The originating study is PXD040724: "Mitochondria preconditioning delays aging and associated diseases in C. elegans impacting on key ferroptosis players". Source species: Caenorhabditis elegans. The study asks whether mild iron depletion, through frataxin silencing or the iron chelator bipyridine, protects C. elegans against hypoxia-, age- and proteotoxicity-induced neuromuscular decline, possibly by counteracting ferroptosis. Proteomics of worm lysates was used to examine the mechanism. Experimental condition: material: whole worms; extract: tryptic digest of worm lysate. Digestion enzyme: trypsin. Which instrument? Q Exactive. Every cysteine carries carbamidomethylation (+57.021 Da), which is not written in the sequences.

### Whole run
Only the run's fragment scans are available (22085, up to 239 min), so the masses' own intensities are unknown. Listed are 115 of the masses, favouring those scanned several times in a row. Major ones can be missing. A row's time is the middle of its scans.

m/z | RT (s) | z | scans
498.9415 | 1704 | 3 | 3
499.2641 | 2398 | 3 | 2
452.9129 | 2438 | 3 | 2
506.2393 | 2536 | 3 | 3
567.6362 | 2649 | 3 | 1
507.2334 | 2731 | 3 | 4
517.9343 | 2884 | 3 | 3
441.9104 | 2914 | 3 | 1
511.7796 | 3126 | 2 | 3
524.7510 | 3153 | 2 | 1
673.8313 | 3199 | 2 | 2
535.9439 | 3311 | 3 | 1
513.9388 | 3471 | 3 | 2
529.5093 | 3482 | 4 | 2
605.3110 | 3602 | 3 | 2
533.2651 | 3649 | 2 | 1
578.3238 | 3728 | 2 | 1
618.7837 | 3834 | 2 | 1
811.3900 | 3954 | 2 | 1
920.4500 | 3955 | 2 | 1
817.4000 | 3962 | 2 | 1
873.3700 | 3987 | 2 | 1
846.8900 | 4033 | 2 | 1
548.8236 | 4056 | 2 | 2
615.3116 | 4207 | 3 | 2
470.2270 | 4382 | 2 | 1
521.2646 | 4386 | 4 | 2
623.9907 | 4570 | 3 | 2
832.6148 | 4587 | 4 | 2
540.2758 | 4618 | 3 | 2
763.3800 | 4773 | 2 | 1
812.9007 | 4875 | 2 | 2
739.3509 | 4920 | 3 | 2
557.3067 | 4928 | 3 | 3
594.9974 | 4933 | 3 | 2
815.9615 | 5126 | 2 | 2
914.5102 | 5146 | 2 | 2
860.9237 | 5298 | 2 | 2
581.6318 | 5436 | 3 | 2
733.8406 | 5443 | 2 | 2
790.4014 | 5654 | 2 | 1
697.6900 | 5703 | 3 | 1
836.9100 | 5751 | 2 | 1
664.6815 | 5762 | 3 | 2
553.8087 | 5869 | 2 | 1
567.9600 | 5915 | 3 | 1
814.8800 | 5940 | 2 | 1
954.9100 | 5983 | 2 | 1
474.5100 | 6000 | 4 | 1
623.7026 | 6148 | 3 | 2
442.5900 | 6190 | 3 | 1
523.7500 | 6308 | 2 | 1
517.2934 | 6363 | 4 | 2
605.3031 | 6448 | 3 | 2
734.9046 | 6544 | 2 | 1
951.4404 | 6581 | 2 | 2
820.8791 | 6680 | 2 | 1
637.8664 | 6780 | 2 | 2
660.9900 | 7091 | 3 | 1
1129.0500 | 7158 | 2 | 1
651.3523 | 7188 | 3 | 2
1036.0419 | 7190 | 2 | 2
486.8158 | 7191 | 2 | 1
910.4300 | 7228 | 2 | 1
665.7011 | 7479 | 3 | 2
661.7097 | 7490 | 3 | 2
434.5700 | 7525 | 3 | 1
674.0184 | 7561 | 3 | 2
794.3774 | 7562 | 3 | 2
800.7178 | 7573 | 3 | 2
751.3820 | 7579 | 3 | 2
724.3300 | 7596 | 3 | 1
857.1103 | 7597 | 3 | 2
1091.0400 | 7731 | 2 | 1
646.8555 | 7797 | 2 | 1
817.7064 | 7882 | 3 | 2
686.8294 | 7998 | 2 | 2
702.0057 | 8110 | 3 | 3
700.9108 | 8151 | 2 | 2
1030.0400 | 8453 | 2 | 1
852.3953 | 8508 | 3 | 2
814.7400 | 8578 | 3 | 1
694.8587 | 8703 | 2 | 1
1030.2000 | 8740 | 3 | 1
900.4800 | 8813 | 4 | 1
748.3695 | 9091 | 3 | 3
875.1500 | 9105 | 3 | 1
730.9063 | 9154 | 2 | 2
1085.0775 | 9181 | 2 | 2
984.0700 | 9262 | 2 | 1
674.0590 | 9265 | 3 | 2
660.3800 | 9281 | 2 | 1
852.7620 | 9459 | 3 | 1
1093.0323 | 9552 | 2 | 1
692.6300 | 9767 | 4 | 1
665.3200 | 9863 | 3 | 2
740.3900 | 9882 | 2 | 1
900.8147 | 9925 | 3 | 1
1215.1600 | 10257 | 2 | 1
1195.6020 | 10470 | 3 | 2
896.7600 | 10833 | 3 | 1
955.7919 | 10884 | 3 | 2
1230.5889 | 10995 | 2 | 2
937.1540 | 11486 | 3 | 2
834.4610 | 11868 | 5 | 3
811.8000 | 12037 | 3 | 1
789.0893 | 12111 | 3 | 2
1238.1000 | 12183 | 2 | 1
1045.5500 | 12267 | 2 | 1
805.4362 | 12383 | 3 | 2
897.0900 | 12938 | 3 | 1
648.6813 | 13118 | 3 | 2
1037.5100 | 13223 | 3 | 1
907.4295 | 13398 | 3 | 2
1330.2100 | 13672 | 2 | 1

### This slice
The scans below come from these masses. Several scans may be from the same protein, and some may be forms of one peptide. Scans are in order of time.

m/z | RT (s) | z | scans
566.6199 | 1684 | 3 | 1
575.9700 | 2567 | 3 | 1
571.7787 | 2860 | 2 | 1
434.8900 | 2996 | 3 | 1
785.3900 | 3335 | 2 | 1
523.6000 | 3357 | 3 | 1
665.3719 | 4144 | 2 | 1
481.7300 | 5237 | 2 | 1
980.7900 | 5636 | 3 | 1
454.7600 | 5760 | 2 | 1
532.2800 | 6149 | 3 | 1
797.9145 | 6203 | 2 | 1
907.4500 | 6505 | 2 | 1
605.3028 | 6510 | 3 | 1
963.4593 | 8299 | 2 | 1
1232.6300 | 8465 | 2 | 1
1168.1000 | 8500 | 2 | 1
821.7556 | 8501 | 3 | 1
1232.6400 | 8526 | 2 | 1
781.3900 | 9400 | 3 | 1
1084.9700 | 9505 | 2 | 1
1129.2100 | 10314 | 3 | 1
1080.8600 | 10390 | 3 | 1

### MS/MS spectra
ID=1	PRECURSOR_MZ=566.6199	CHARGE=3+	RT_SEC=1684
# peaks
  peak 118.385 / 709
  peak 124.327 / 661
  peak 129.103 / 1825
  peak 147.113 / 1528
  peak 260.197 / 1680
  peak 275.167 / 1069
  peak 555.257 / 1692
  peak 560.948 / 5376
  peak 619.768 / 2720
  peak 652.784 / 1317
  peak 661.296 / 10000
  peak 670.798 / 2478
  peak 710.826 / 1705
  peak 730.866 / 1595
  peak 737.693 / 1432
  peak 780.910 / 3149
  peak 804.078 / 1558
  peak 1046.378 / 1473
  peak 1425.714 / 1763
Sequence: HTLRADDDGQETVIK 0.90
Source protein: 5C820 (pud-3, G5EEV5)
Fragment ions: 129.10 -> y1-H2O, 147.11 -> y1, 260.20 -> y2, 555.26 -> b10²⁺, 560.95 -> precursor-NH3³⁺, 619.77 -> b11²⁺, 661.30 -> b12-H2O²⁺, 710.83 -> b13-H2O²⁺, 780.91 -> y14²⁺

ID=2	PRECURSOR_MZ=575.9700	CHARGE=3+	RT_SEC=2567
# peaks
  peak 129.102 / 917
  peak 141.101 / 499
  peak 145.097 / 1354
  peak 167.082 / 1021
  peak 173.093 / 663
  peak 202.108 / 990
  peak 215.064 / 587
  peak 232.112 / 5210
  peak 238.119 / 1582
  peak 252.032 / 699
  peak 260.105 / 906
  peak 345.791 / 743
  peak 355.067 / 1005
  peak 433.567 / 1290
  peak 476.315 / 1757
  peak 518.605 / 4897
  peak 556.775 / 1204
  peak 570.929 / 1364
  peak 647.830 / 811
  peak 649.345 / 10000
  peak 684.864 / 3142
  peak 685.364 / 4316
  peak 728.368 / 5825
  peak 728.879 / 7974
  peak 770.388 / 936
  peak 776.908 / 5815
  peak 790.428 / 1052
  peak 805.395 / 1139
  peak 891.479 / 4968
Sequence: TAPSAPCAQAPQLTRR at M+1 0.90
Source protein: 5C820 (pud-3, G5EEV5)
Fragment ions: 145.10 -> a2, 173.09 -> b2, 649.35 -> y11²⁺, 684.86 -> y12²⁺, 685.36 -> y12²⁺ M+1, 776.91 -> y14²⁺

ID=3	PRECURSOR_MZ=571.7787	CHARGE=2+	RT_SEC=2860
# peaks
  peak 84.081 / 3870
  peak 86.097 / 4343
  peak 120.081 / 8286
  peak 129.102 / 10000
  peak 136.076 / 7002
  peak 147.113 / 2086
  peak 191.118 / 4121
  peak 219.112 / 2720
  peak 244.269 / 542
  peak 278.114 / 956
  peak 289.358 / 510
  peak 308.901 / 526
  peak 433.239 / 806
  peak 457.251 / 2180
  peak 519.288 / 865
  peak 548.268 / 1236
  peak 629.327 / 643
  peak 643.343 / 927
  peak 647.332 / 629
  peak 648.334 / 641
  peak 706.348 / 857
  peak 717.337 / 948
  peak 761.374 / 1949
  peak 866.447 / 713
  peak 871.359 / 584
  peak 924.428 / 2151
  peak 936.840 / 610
Sequence: FAYNVDGTQK 0.99
Source protein: Ubiquitin carboxyl-terminal hydrolase (usp-5, A0A8D9I6U5)
Fragment ions: 84.08 -> imm K-NH3, 120.08 -> imm F, 129.10 -> y1-H2O, 136.08 -> imm Y, 147.11 -> y1, 191.12 -> a2, 219.11 -> b2, 278.11 -> int YN, 433.24 -> y4, 548.27 -> y5, 629.33 -> y6-H2O, 647.33 -> y6, 761.37 -> y7, 924.43 -> y8

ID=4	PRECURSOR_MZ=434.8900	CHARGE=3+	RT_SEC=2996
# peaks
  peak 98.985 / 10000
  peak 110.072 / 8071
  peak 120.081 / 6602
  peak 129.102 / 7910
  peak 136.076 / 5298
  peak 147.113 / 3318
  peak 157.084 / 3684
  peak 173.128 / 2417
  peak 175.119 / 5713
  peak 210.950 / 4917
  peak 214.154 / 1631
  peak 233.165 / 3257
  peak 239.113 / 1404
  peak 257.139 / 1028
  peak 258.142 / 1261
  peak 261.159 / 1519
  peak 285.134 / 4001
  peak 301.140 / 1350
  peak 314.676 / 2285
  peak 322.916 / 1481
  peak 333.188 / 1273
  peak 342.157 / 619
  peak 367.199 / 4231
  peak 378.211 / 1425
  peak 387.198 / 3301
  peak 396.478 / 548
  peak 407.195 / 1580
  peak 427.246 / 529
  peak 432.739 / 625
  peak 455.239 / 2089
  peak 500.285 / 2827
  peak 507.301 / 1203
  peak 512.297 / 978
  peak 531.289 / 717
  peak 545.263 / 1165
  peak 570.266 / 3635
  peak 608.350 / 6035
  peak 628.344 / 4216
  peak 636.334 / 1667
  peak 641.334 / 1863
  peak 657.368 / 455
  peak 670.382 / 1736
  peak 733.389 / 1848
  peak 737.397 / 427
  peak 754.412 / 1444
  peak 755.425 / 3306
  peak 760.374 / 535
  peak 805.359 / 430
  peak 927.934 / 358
Sequence: HFGLDPTKMEK 0.99
Source protein: Ubiquitin carboxyl-terminal hydrolase (usp-5, A0A8D9I6U5)
Fragment ions: 110.07 -> imm H, 120.08 -> imm F, 129.10 -> y1-H2O, 147.11 -> y1, 257.14 -> a2, 258.14 -> y2-H2O, 285.13 -> b2, 342.16 -> b3, 367.20 -> y6²⁺, 407.20 -> y3, 427.25 -> a4, 455.24 -> b4, 570.27 -> b5, 636.33 -> y5, 733.39 -> y6

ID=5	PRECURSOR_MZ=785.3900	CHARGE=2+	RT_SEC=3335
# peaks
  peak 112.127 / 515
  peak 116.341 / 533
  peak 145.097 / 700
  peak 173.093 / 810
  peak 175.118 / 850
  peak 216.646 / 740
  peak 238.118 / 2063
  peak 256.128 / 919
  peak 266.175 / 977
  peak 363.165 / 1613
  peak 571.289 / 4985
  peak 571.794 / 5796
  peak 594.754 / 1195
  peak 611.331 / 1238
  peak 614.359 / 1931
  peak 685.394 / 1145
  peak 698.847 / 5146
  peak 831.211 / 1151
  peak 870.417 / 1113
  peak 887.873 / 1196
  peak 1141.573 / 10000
Sequence: TAPSAPCAQAPQLTR at M+1 0.90
Source protein: 5C820 (pud-3, G5EEV5)
Fragment ions: 145.10 -> a2, 173.09 -> b2, 175.12 -> y1, 238.12 -> int APS-H2O, 256.13 -> int APS, 571.29 -> y10²⁺, 571.79 -> y10²⁺ M+1, 614.36 -> y5, 685.39 -> y6, 698.85 -> y13²⁺, 1141.57 -> y10

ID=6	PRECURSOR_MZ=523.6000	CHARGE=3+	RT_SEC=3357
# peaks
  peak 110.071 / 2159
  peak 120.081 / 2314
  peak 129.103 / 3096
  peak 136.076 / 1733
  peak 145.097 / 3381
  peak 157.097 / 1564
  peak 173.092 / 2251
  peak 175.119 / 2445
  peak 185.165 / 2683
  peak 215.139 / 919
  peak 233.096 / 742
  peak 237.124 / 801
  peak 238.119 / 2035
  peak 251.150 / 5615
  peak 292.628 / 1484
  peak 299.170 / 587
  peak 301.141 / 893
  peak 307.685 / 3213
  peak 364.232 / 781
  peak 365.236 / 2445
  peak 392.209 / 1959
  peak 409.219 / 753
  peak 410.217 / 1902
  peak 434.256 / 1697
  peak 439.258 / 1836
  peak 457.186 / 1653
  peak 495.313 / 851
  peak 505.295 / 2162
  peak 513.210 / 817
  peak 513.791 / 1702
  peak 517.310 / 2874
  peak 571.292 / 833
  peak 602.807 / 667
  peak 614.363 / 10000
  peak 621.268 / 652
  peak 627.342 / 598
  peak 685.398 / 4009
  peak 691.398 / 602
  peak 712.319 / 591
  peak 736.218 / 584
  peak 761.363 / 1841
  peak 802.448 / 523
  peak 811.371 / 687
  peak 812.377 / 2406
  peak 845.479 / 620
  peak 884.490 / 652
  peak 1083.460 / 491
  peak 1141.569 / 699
Sequence: TAPSAPCAQAPQLTR 0.99
Source protein: 5C820 (pud-3, G5EEV5)
Fragment ions: 145.10 -> a2, 173.09 -> b2, 175.12 -> y1, 299.17 -> y5-NH3²⁺, 307.69 -> y5²⁺, 457.19 -> int PCAQ, 513.21 -> int PSAPC, 517.31 -> y4, 571.29 -> y10²⁺, 614.36 -> y5, 685.40 -> y6, 884.49 -> y8, 1141.57 -> y10

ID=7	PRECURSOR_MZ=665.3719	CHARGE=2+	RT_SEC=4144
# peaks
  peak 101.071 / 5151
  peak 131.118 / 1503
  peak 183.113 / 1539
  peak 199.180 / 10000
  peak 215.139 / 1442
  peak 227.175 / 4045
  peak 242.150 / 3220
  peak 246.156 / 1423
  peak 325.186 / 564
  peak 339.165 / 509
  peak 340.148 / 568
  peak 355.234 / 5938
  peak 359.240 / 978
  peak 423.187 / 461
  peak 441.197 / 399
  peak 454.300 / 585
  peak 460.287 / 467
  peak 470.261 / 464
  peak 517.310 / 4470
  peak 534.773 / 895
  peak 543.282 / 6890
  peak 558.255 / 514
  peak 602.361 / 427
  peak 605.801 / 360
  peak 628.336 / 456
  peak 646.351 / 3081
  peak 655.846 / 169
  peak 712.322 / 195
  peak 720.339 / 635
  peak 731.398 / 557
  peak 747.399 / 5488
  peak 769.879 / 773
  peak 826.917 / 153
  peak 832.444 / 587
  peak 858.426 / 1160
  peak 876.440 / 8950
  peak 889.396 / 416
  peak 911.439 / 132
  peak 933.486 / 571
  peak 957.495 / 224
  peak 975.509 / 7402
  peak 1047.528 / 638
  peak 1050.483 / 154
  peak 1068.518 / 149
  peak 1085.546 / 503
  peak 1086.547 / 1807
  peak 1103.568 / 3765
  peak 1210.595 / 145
Sequence: LIQVETEGTIAR 0.99
Source protein: 5C820 (pud-3, G5EEV5)
Fragment ions: 101.07 -> imm Q, 199.18 -> a2, 215.14 -> int TI, 227.18 -> b2, 242.15 -> int IQ, 246.16 -> y2, 355.23 -> b3, 359.24 -> y3, 454.30 -> b4, 460.29 -> y4, 470.26 -> int IQVE, 517.31 -> y5, 543.28 -> y10-H2O²⁺, 628.34 -> y6-H2O, 646.35 -> y6, 747.40 -> y7, 858.43 -> y8-H2O, 876.44 -> y8, 957.50 -> y9-H2O, 975.51 -> y9, 1086.55 -> y10-NH3, 1103.57 -> y10

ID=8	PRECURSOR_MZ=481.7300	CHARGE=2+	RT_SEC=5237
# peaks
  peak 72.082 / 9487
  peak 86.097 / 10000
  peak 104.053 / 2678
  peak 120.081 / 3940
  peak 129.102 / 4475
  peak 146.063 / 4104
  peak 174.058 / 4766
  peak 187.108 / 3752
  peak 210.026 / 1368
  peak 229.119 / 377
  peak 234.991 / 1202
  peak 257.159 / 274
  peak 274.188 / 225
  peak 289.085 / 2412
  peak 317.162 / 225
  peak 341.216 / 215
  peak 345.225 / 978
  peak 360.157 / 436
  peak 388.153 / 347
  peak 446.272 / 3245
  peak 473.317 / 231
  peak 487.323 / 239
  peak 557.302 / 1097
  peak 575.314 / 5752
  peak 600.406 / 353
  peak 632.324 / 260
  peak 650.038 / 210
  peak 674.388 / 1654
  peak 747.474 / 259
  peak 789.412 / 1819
Sequence: (+42.01)-MDVETAVR 0.90
Source protein: Ubiquitin carboxyl-terminal hydrolase (usp-5, A0A8D9I6U5)
Fragment ions: 72.08 -> imm V, 104.05 -> imm M, 146.06 -> a1, 174.06 -> b1, 229.12 -> int VE, 257.16 -> y2-NH3, 274.19 -> y2, 289.09 -> b2, 345.23 -> y3, 360.16 -> a3, 388.15 -> b3, 446.27 -> y4, 557.30 -> y5-H2O, 575.31 -> y5, 674.39 -> y6, 789.41 -> y7

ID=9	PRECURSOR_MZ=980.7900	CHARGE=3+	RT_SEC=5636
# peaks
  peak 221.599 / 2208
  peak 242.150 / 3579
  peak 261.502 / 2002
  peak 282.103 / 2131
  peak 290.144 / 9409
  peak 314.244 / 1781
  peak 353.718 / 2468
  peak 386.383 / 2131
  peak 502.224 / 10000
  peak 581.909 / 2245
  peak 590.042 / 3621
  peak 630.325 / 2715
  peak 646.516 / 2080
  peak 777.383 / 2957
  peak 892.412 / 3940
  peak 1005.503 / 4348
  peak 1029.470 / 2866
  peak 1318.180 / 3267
Sequence: IQVLHEYTGEQTNDSGYIDFKPDDR 0.90
Source protein: 5C820 (pud-3, G5EEV5)
Fragment ions: 242.15 -> b2, 290.14 -> y2, 502.22 -> y4, 630.33 -> y5, 777.38 -> y6, 892.41 -> y7, 1005.50 -> y8, 1029.47 -> y18²⁺

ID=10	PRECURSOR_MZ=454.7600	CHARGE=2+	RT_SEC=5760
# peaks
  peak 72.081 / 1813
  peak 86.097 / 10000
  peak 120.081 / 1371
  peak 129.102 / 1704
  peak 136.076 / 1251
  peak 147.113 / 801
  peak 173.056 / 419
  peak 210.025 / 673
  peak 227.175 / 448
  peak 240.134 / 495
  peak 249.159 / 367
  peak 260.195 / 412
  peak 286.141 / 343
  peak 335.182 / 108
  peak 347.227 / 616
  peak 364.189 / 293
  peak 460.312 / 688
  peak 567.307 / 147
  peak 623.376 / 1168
Sequence: DGLYISLK 0.99
Source protein: Ubiquitin carboxyl-terminal hydrolase (usp-5, A0A8D9I6U5)
Fragment ions: 86.10 -> imm L/I, 129.10 -> y1-H2O, 136.08 -> imm Y, 147.11 -> y1, 173.06 -> b2, 260.20 -> y2, 286.14 -> b3, 347.23 -> y3, 364.19 -> int YIS, 460.31 -> y4, 623.38 -> y5

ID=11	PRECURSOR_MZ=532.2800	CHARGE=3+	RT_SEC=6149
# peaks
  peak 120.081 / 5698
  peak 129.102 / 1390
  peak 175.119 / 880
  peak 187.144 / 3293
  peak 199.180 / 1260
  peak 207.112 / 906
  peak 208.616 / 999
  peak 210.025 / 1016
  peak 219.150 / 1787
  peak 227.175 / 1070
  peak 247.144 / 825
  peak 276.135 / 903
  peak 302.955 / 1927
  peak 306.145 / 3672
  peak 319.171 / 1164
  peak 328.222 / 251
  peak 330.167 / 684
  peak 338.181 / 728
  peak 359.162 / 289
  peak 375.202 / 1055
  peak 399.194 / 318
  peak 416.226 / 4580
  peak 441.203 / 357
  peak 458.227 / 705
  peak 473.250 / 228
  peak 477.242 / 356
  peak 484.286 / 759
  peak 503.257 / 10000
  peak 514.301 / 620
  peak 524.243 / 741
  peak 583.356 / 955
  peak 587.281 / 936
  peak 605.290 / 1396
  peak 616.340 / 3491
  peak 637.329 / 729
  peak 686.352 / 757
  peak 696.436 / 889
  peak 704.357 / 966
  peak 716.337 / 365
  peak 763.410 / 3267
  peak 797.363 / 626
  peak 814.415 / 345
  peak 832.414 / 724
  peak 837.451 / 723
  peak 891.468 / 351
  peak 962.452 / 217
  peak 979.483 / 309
Sequence: VFQTEVQFISPSGR 0.99
Source protein: 5C820 (pud-3, G5EEV5)
Fragment ions: 120.08 -> imm F, 175.12 -> y1, 208.62 -> y4²⁺, 219.15 -> a2, 247.14 -> b2, 276.14 -> int FQ, 319.17 -> y3, 330.17 -> int TEV, 375.20 -> b3, 399.19 -> y4-NH3, 416.23 -> y4, 458.23 -> int QTEV, 503.26 -> y5, 587.28 -> b5-H2O, 605.29 -> b5, 616.34 -> y6, 686.35 -> b6-H2O, 704.36 -> b6, 763.41 -> y7, 814.42 -> b7-H2O, 832.41 -> b7, 891.47 -> y8, 962.45 -> b8-NH3, 979.48 -> b8

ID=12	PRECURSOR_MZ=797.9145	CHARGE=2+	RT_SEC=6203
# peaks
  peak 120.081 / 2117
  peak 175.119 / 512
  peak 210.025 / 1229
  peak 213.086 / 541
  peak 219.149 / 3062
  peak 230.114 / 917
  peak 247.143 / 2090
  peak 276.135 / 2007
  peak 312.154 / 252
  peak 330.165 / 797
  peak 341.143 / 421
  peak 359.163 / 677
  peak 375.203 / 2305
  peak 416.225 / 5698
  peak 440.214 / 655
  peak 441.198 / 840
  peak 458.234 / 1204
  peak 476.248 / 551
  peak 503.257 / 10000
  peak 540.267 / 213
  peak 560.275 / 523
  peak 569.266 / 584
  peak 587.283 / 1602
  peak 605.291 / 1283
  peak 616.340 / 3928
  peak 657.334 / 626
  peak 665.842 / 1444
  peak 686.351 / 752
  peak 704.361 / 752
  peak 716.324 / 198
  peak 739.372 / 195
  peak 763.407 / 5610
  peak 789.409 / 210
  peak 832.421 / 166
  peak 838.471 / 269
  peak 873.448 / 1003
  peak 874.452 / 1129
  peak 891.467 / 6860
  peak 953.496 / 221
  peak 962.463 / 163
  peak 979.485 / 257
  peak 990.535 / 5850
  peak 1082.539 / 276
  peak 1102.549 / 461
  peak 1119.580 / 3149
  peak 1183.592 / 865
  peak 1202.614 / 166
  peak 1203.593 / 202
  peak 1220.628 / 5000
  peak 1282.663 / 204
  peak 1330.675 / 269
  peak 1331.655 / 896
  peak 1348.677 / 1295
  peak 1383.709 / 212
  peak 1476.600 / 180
Same neutral mass as scan 11, in a different charge state. Shared peaks include scan 11's b7, b8, y1, y4, y5, y6, y7 and y8.
Sequence: VFQTEVQFISPSGR 0.99
Source protein: 5C820 (pud-3, G5EEV5)
Fragment ions: 120.08 -> imm F, 175.12 -> y1, 219.15 -> a2, 230.11 -> int QT, 247.14 -> b2, 276.14 -> int FQ, 312.15 -> int TEV-H2O, 330.17 -> int TEV, 375.20 -> b3, 416.23 -> y4, 476.25 -> b4, 503.26 -> y5, 587.28 -> b5-H2O, 605.29 -> b5, 616.34 -> y6, 665.84 -> y12-H2O²⁺, 686.35 -> b6-H2O, 704.36 -> b6, 739.37 -> y13-H2O²⁺, 763.41 -> y7, 832.42 -> b7, 873.45 -> y8-H2O, 891.47 -> y8, 962.46 -> b8-NH3, 979.49 -> b8, 990.54 -> y9, 1102.55 -> y10-NH3, 1119.58 -> y10, 1202.61 -> y11-H2O, 1203.59 -> y11-NH3, 1220.63 -> y11, 1330.68 -> y12-H2O, 1331.66 -> y12-NH3, 1348.68 -> y12

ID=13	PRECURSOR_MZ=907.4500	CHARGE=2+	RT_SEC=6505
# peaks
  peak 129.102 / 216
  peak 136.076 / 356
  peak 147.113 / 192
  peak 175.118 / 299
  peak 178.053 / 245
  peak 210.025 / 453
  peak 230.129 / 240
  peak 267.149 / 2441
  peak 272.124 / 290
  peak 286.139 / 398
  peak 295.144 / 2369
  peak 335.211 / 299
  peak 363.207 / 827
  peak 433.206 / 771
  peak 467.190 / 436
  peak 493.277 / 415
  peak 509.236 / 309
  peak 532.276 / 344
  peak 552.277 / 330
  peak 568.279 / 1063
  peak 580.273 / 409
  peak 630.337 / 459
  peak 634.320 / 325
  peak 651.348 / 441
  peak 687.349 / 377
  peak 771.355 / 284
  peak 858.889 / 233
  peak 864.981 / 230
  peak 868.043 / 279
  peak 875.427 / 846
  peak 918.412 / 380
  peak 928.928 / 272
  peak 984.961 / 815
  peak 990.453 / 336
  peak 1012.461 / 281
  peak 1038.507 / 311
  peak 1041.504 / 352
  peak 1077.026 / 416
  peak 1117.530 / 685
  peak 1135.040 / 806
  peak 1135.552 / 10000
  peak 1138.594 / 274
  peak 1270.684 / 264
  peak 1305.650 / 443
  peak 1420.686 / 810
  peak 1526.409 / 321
Sequence: FFVDGLPYSTGHGAFAK 0.99
Source protein: 5C820 (pud-3, G5EEV5)
Fragment ions: 129.10 -> y1-H2O, 136.08 -> imm Y, 147.11 -> y1, 267.15 -> a2, 272.12 -> int VDG, 286.14 -> int DGL, 295.14 -> b2, 493.28 -> y5, 509.24 -> b4, 568.28 -> y11²⁺, 630.34 -> y6, 687.35 -> y7, 875.43 -> y9, 1038.51 -> y10, 1117.53 -> y11-H2O, 1135.55 -> y11, 1305.65 -> y13, 1420.69 -> y14

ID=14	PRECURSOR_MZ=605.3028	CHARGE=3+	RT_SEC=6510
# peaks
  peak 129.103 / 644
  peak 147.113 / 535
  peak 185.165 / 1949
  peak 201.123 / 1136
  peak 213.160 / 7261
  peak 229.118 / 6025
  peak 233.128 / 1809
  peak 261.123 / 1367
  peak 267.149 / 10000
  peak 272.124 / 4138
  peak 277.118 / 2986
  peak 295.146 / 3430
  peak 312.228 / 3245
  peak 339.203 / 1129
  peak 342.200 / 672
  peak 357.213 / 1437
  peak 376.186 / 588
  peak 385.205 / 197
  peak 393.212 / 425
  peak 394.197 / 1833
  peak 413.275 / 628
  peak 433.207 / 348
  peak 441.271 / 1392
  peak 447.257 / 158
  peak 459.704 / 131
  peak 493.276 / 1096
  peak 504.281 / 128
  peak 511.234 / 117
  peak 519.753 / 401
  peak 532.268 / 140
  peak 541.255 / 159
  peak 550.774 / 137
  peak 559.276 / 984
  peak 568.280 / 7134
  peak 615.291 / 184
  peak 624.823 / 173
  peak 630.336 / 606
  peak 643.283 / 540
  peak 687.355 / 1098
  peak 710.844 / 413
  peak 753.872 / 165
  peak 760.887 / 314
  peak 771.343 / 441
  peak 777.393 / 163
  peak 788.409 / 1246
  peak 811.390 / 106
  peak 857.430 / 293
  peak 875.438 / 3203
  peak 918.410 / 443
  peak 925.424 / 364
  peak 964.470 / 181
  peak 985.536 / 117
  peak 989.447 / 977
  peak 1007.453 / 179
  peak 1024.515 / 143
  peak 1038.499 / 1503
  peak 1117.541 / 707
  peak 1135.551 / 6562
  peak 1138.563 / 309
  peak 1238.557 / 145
The same neutral mass as scan 13, in a different charge state and at about the same time. Shared peaks include scan 13's y1, y5, y6, y7, y9, y10, y11 and y11²⁺.
Sequence: FFVDGLPYSTGHGAFAK 0.99
Source protein: 5C820 (pud-3, G5EEV5)
Fragment ions: 129.10 -> y1-H2O, 147.11 -> y1, 201.12 -> y2-NH3, 233.13 -> int PY-CO, 261.12 -> int PY, 267.15 -> a2, 272.12 -> int VDG, 295.15 -> b2, 385.21 -> int VDGL, 493.28 -> y5, 511.23 -> y10-NH3²⁺, 519.75 -> y10²⁺, 559.28 -> y11-H2O²⁺, 568.28 -> y11²⁺, 624.82 -> y12²⁺, 630.34 -> y6, 643.28 -> int PYSTGH, 687.36 -> y7, 710.84 -> y14²⁺, 788.41 -> y8, 857.43 -> y9-H2O, 875.44 -> y9, 1038.50 -> y10, 1117.54 -> y11-H2O, 1135.55 -> y11

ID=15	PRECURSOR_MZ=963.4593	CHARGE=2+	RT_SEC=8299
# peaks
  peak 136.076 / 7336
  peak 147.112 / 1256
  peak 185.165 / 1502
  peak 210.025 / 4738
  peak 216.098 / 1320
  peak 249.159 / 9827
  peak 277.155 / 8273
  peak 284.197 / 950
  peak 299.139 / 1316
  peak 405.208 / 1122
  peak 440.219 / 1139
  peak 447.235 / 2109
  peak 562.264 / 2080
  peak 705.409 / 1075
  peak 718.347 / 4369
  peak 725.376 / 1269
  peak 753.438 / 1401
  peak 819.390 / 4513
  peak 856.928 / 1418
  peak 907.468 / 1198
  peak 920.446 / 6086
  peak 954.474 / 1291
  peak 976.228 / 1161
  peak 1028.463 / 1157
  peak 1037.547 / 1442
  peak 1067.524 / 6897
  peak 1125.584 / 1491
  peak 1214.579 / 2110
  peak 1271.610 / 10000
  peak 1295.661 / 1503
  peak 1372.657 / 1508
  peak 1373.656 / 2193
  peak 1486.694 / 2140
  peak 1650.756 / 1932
Sequence: IYYNTGFFTTGVDNWK 0.99
Source protein: 5C820 (pud-3, G5EEV5)
Fragment ions: 136.08 -> imm Y, 147.11 -> y1, 216.10 -> int NT, 249.16 -> a2, 277.16 -> b2, 440.22 -> b3, 447.24 -> y3, 562.26 -> y4, 718.35 -> y6, 819.39 -> y7, 920.45 -> y8, 1067.52 -> y9, 1214.58 -> y10, 1271.61 -> y11, 1372.66 -> y12, 1373.66 -> y12 M+1, 1486.69 -> y13

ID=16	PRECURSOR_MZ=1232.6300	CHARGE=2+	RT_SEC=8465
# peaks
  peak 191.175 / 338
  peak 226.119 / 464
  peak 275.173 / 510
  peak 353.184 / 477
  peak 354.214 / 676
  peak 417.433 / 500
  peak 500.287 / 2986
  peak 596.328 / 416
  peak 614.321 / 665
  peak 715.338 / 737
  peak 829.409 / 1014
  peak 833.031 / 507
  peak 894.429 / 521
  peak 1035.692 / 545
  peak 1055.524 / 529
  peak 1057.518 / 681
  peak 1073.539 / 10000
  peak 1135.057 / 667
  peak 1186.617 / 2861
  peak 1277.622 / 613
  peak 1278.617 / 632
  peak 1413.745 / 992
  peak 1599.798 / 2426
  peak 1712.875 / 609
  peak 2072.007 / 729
Sequence: SVTTFNTLGENILPFSQNPQKQ at M+1 0.75; alternatively SVTTFN(+0.98)TLGENILPFSQNPQKQ 0.15
Deamidation and a 13C precursor both add about 1 Da.
Source protein: 5C820 (pud-3, G5EEV5)
Fragment ions, assuming the first: 226.12 -> int PQ, 275.17 -> y2, 354.21 -> int PQK, 500.29 -> y4, 614.32 -> y5, 829.41 -> y7, 1055.52 -> y9-H2O, 1073.54 -> y9, 1186.62 -> y10, 1277.62 -> b12, 1278.62 -> b12 M+1, 1413.75 -> y12, 1599.80 -> y14, 1712.88 -> y15

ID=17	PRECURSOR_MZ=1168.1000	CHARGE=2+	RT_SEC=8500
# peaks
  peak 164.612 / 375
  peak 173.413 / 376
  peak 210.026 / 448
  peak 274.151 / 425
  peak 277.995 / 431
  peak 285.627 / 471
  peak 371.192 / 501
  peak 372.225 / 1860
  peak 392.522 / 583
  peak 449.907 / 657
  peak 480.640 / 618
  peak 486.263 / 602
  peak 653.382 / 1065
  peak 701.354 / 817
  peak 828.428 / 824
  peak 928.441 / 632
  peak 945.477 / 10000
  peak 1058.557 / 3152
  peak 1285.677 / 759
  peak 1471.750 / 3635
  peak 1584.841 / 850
Sequence: SVTTFNTLGENILPFSQNPQK 0.90
Source protein: 5C820 (pud-3, G5EEV5)
Fragment ions: 371.19 -> b4-H2O, 372.23 -> y3, 486.26 -> y4, 701.35 -> y6, 928.44 -> y8-NH3, 945.48 -> y8, 1058.56 -> y9, 1285.68 -> y11, 1471.75 -> y13, 1584.84 -> y14

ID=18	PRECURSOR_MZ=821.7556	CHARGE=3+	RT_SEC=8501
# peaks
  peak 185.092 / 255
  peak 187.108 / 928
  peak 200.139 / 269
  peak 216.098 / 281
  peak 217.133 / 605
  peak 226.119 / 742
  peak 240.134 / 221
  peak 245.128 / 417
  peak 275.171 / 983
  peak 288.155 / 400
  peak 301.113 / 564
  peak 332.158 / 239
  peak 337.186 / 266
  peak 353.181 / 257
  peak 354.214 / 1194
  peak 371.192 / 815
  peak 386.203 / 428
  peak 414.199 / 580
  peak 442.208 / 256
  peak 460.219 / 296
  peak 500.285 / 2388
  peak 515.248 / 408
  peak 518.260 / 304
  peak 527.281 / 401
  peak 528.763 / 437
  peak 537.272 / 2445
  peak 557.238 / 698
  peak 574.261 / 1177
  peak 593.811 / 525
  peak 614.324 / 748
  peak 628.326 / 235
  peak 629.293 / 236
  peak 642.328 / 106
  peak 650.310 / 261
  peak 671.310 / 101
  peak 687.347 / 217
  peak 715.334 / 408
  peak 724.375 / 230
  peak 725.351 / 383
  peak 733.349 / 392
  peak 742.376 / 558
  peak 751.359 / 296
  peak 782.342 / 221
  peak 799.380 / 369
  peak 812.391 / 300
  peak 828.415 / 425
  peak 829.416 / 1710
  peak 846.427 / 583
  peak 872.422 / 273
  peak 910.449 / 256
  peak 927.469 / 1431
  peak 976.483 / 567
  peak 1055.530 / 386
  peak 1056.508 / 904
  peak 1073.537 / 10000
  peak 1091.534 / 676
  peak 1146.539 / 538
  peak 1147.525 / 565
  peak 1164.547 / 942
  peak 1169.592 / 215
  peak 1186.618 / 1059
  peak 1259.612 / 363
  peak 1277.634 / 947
Relative to scan 17, the neutral mass is about 128.06 Da heavier. Shifted by that mass: scan 17's y3 to 500.29 (y4 here), y4 to 614.32 (y5 here), y6 to 829.42 (y7 here), y8 to 1073.54 (y9 here), y9 to 1186.62 (y10 here).
Sequence: SVTTFNTLGENILPFSQNPQKQ 0.99
Source protein: 5C820 (pud-3, G5EEV5)
Fragment ions: 187.11 -> b2, 216.10 -> int NT, 217.13 -> int PF-CO, 226.12 -> int PQ, 245.13 -> int PF, 275.17 -> y2, 288.16 -> b3, 301.11 -> int GEN, 332.16 -> int PFS, 354.21 -> int PQK, 371.19 -> b4-H2O, 386.20 -> y3-NH3, 414.20 -> int LGEN, 460.22 -> int PFSQ, 500.29 -> y4, 518.26 -> b5-H2O, 528.76 -> y9-NH3²⁺, 537.27 -> y9²⁺, 574.26 -> int PFSQN, 593.81 -> y10²⁺, 614.32 -> y5, 650.31 -> b6, 671.31 -> int PFSQNP, 725.35 -> y6-NH3, 733.35 -> b7-H2O, 742.38 -> y6, 751.36 -> b7, 812.39 -> y7-NH3, 829.42 -> y7, 846.43 -> b8-H2O, 976.48 -> y8, 1055.53 -> y9-H2O, 1056.51 -> y9-NH3, 1073.54 -> y9, 1146.54 -> b11-H2O, 1147.53 -> b11-NH3, 1164.55 -> b11, 1169.59 -> y10-NH3, 1186.62 -> y10, 1259.61 -> b12-H2O, 1277.63 -> b12

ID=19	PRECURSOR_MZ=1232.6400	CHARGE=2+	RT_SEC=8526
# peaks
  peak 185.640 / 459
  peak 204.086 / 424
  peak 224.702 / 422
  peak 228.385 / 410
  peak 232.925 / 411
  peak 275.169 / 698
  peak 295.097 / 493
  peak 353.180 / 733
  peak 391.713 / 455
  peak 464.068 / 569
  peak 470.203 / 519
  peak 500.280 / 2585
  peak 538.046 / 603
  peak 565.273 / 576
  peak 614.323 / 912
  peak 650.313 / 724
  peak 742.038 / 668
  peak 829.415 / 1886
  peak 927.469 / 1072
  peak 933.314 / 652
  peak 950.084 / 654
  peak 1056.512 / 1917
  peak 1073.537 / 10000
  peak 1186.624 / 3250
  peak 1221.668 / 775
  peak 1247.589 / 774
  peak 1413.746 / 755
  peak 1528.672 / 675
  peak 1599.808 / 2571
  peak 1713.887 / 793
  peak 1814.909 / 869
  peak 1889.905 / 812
Sequence: SVTTFNTLGENILPFSQNPQKQ at M+1 0.90
Source protein: 5C820 (pud-3, G5EEV5)
Fragment ions: 275.17 -> y2, 500.28 -> y4, 614.32 -> y5, 650.31 -> b6, 829.42 -> y7, 1056.51 -> y9-NH3, 1073.54 -> y9, 1186.62 -> y10, 1413.75 -> y12, 1599.81 -> y14

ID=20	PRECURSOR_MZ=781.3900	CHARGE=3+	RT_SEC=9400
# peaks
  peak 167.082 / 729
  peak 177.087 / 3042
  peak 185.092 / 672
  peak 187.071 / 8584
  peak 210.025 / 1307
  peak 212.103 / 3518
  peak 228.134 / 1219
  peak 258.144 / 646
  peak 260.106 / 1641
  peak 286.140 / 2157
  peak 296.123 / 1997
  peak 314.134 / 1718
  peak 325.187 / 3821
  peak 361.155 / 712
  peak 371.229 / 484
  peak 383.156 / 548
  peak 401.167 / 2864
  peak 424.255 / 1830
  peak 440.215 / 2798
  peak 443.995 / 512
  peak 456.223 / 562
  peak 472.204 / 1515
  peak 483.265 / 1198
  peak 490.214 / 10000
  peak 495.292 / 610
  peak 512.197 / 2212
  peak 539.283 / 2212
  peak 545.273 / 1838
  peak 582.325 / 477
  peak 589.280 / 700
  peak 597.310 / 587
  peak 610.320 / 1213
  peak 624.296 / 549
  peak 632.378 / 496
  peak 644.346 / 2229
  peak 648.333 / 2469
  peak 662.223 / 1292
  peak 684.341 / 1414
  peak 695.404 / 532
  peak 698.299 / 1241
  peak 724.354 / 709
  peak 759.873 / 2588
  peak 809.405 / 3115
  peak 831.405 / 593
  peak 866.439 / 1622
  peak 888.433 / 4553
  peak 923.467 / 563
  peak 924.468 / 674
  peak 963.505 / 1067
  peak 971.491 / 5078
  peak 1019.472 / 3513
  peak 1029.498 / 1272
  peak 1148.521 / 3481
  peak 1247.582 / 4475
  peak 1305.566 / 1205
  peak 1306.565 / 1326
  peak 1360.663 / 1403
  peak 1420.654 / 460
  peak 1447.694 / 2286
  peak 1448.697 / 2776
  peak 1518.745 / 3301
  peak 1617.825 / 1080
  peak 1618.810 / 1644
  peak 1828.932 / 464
Sequence: GEVDPNLVASIVEMGFSNHQAK 0.99
Source protein: Ubiquitin carboxyl-terminal hydrolase (usp-5, A0A8D9I6U5)
Fragment ions: 187.07 -> b2, 212.10 -> int PN, 228.13 -> int NL, 258.14 -> a3, 286.14 -> b3, 325.19 -> int PNL, 371.23 -> int LVAS, 383.16 -> b4-H2O, 401.17 -> b4, 424.26 -> int PNLV, 440.22 -> int DPNL, 483.27 -> y4, 495.29 -> int PNLVA, 582.33 -> int PNLVAS, 597.31 -> y5, 624.30 -> y11²⁺, 684.34 -> y6, 724.35 -> y13²⁺, 759.87 -> y14²⁺, 809.41 -> y15²⁺, 831.41 -> y7, 888.43 -> y8, 971.49 -> y18²⁺, 1019.47 -> y9, 1148.52 -> y10, 1247.58 -> y11, 1360.66 -> y12, 1447.69 -> y13, 1448.70 -> y13 M+1, 1518.75 -> y14

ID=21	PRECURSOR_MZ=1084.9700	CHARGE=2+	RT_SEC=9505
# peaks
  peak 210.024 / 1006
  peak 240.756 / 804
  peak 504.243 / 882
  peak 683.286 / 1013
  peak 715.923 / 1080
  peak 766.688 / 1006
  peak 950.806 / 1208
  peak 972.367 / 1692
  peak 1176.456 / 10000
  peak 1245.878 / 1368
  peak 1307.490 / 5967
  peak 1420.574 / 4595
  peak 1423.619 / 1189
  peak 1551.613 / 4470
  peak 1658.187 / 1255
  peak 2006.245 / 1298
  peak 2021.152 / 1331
Sequence: FVAGELMLMGFCENACYR at M+1 0.90
Source protein: Ubiquitin carboxyl-terminal hydrolase (usp-5, A0A8D9I6U5)
Fragment ions: 504.24 -> b5, 683.29 -> y5, 972.37 -> y7, 1176.46 -> y9, 1307.49 -> y10, 1420.57 -> y11, 1551.61 -> y12

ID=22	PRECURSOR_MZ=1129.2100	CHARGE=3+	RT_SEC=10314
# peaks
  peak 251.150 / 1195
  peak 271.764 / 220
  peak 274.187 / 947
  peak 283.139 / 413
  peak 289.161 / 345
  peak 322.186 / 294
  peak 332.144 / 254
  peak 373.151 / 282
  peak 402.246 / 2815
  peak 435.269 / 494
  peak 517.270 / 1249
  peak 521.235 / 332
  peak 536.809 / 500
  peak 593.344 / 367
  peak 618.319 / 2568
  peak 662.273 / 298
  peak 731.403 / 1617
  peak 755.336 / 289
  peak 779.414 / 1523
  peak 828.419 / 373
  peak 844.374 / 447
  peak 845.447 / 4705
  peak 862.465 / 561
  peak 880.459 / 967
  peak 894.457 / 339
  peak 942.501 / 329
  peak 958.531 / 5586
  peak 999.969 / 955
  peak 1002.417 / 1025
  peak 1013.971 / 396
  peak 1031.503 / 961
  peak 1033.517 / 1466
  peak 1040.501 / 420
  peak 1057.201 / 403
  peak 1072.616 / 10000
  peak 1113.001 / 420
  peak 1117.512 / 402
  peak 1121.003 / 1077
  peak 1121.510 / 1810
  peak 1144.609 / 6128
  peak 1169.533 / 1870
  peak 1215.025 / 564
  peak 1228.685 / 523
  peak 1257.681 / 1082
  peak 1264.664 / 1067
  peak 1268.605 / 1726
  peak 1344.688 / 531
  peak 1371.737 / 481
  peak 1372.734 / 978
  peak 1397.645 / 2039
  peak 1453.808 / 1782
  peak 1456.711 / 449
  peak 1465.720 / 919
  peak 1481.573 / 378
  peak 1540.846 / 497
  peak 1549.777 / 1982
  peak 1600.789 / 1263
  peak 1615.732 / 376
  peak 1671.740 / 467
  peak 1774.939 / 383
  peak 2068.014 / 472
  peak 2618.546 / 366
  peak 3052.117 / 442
Sequence: HLALTGWTCEVEGCGLNDNLWLNLTDGAVR at M+1 0.99
Source protein: Ubiquitin carboxyl-terminal hydrolase (usp-5, A0A8D9I6U5)
Fragment ions: 251.15 -> b2, 274.19 -> y2, 322.19 -> b3, 402.25 -> y4, 435.27 -> b4, 517.27 -> y5, 593.34 -> b6, 618.32 -> y6, 731.40 -> y7, 779.41 -> b7, 828.42 -> y8-NH3, 845.45 -> y8, 862.47 -> b8-H2O, 880.46 -> b8, 958.53 -> y9, 1040.50 -> b9, 1121.00 -> b20²⁺, 1121.51 -> b20²⁺ M+1, 1144.61 -> y10, 1169.53 -> b10, 1257.68 -> y11, 1268.61 -> b11, 1371.74 -> y12, 1372.73 -> y12 M+1, 1397.65 -> b12, 1600.79 -> y14, 1671.74 -> b15

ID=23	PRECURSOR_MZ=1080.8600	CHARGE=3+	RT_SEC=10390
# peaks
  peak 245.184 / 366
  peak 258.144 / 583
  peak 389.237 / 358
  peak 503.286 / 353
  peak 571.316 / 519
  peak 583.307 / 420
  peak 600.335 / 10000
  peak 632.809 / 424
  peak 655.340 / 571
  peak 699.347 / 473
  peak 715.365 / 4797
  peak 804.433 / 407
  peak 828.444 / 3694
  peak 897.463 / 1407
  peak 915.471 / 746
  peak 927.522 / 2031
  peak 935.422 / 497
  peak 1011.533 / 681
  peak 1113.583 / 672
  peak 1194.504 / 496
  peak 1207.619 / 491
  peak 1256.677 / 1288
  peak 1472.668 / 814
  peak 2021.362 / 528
Sequence: LGTISSNLELIDVYSYDEDDAVIDPNLEK 0.90
Source protein: Ubiquitin carboxyl-terminal hydrolase (usp-5, A0A8D9I6U5)
Fragment ions: 258.14 -> y2-H2O, 389.24 -> y3, 503.29 -> y4, 583.31 -> y5-NH3, 600.34 -> y5, 655.34 -> b7-H2O, 715.37 -> y6, 828.44 -> y7, 897.46 -> b9-H2O, 915.47 -> b9, 927.52 -> y8, 1011.53 -> b10-NH3, 1113.58 -> y10, 1256.68 -> b12, 1472.67 -> y13

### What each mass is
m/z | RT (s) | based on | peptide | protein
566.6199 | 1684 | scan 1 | HTLRADDDGQETVIK | pud-3
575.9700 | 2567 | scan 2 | TAPSAPCAQAPQLTRR at M+1 | pud-3
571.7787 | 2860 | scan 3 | FAYNVDGTQK | usp-5
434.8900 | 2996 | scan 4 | HFGLDPTKMEK | usp-5
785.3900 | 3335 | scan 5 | TAPSAPCAQAPQLTR at M+1 | pud-3
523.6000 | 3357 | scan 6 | TAPSAPCAQAPQLTR | pud-3
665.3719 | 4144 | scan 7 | LIQVETEGTIAR | pud-3
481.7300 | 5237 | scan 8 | (+42.01)-MDVETAVR | usp-5
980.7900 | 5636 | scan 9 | IQVLHEYTGEQTNDSGYIDFKPDDR | pud-3
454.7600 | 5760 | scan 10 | DGLYISLK | usp-5
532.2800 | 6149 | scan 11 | VFQTEVQFISPSGR | pud-3
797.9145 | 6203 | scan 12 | VFQTEVQFISPSGR | pud-3
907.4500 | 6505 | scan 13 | FFVDGLPYSTGHGAFAK | pud-3
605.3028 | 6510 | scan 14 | FFVDGLPYSTGHGAFAK | pud-3
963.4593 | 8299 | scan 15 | IYYNTGFFTTGVDNWK | pud-3
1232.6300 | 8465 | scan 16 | SVTTFNTLGENILPFSQNPQKQ at M+1 (uncertain) | pud-3
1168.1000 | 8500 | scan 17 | SVTTFNTLGENILPFSQNPQK | pud-3
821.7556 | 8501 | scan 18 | SVTTFNTLGENILPFSQNPQKQ | pud-3
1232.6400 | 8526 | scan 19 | SVTTFNTLGENILPFSQNPQKQ at M+1 | pud-3
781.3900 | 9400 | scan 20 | GEVDPNLVASIVEMGFSNHQAK | usp-5
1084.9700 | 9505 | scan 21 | FVAGELMLMGFCENACYR at M+1 | usp-5
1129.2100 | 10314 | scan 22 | HLALTGWTCEVEGCGLNDNLWLNLTDGAVR at M+1 | usp-5
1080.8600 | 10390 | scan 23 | LGTISSNLELIDVYSYDEDDAVIDPNLEK | usp-5

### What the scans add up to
- Scans 1, 2, 5, 6, 7, 9, 11, 12, 13, 14, 15, 16, 17, 18 and 19: 10 peptides of 5C820 (pud-3, G5EEV5). These scans cover residues 2-17, 33-57, 64-79, 85-96, 102-118 and 122-172 of its 172 residues.
- Scans 3, 4, 8, 10, 20, 21, 22 and 23: 8 peptides of Ubiquitin carboxyl-terminal hydrolase (usp-5, A0A8D9I6U5). These scans cover residues 1-8, 41-48, 177-206, 240-268, 272-282, 542-551, 600-617 and 657-678 of its 791 residues.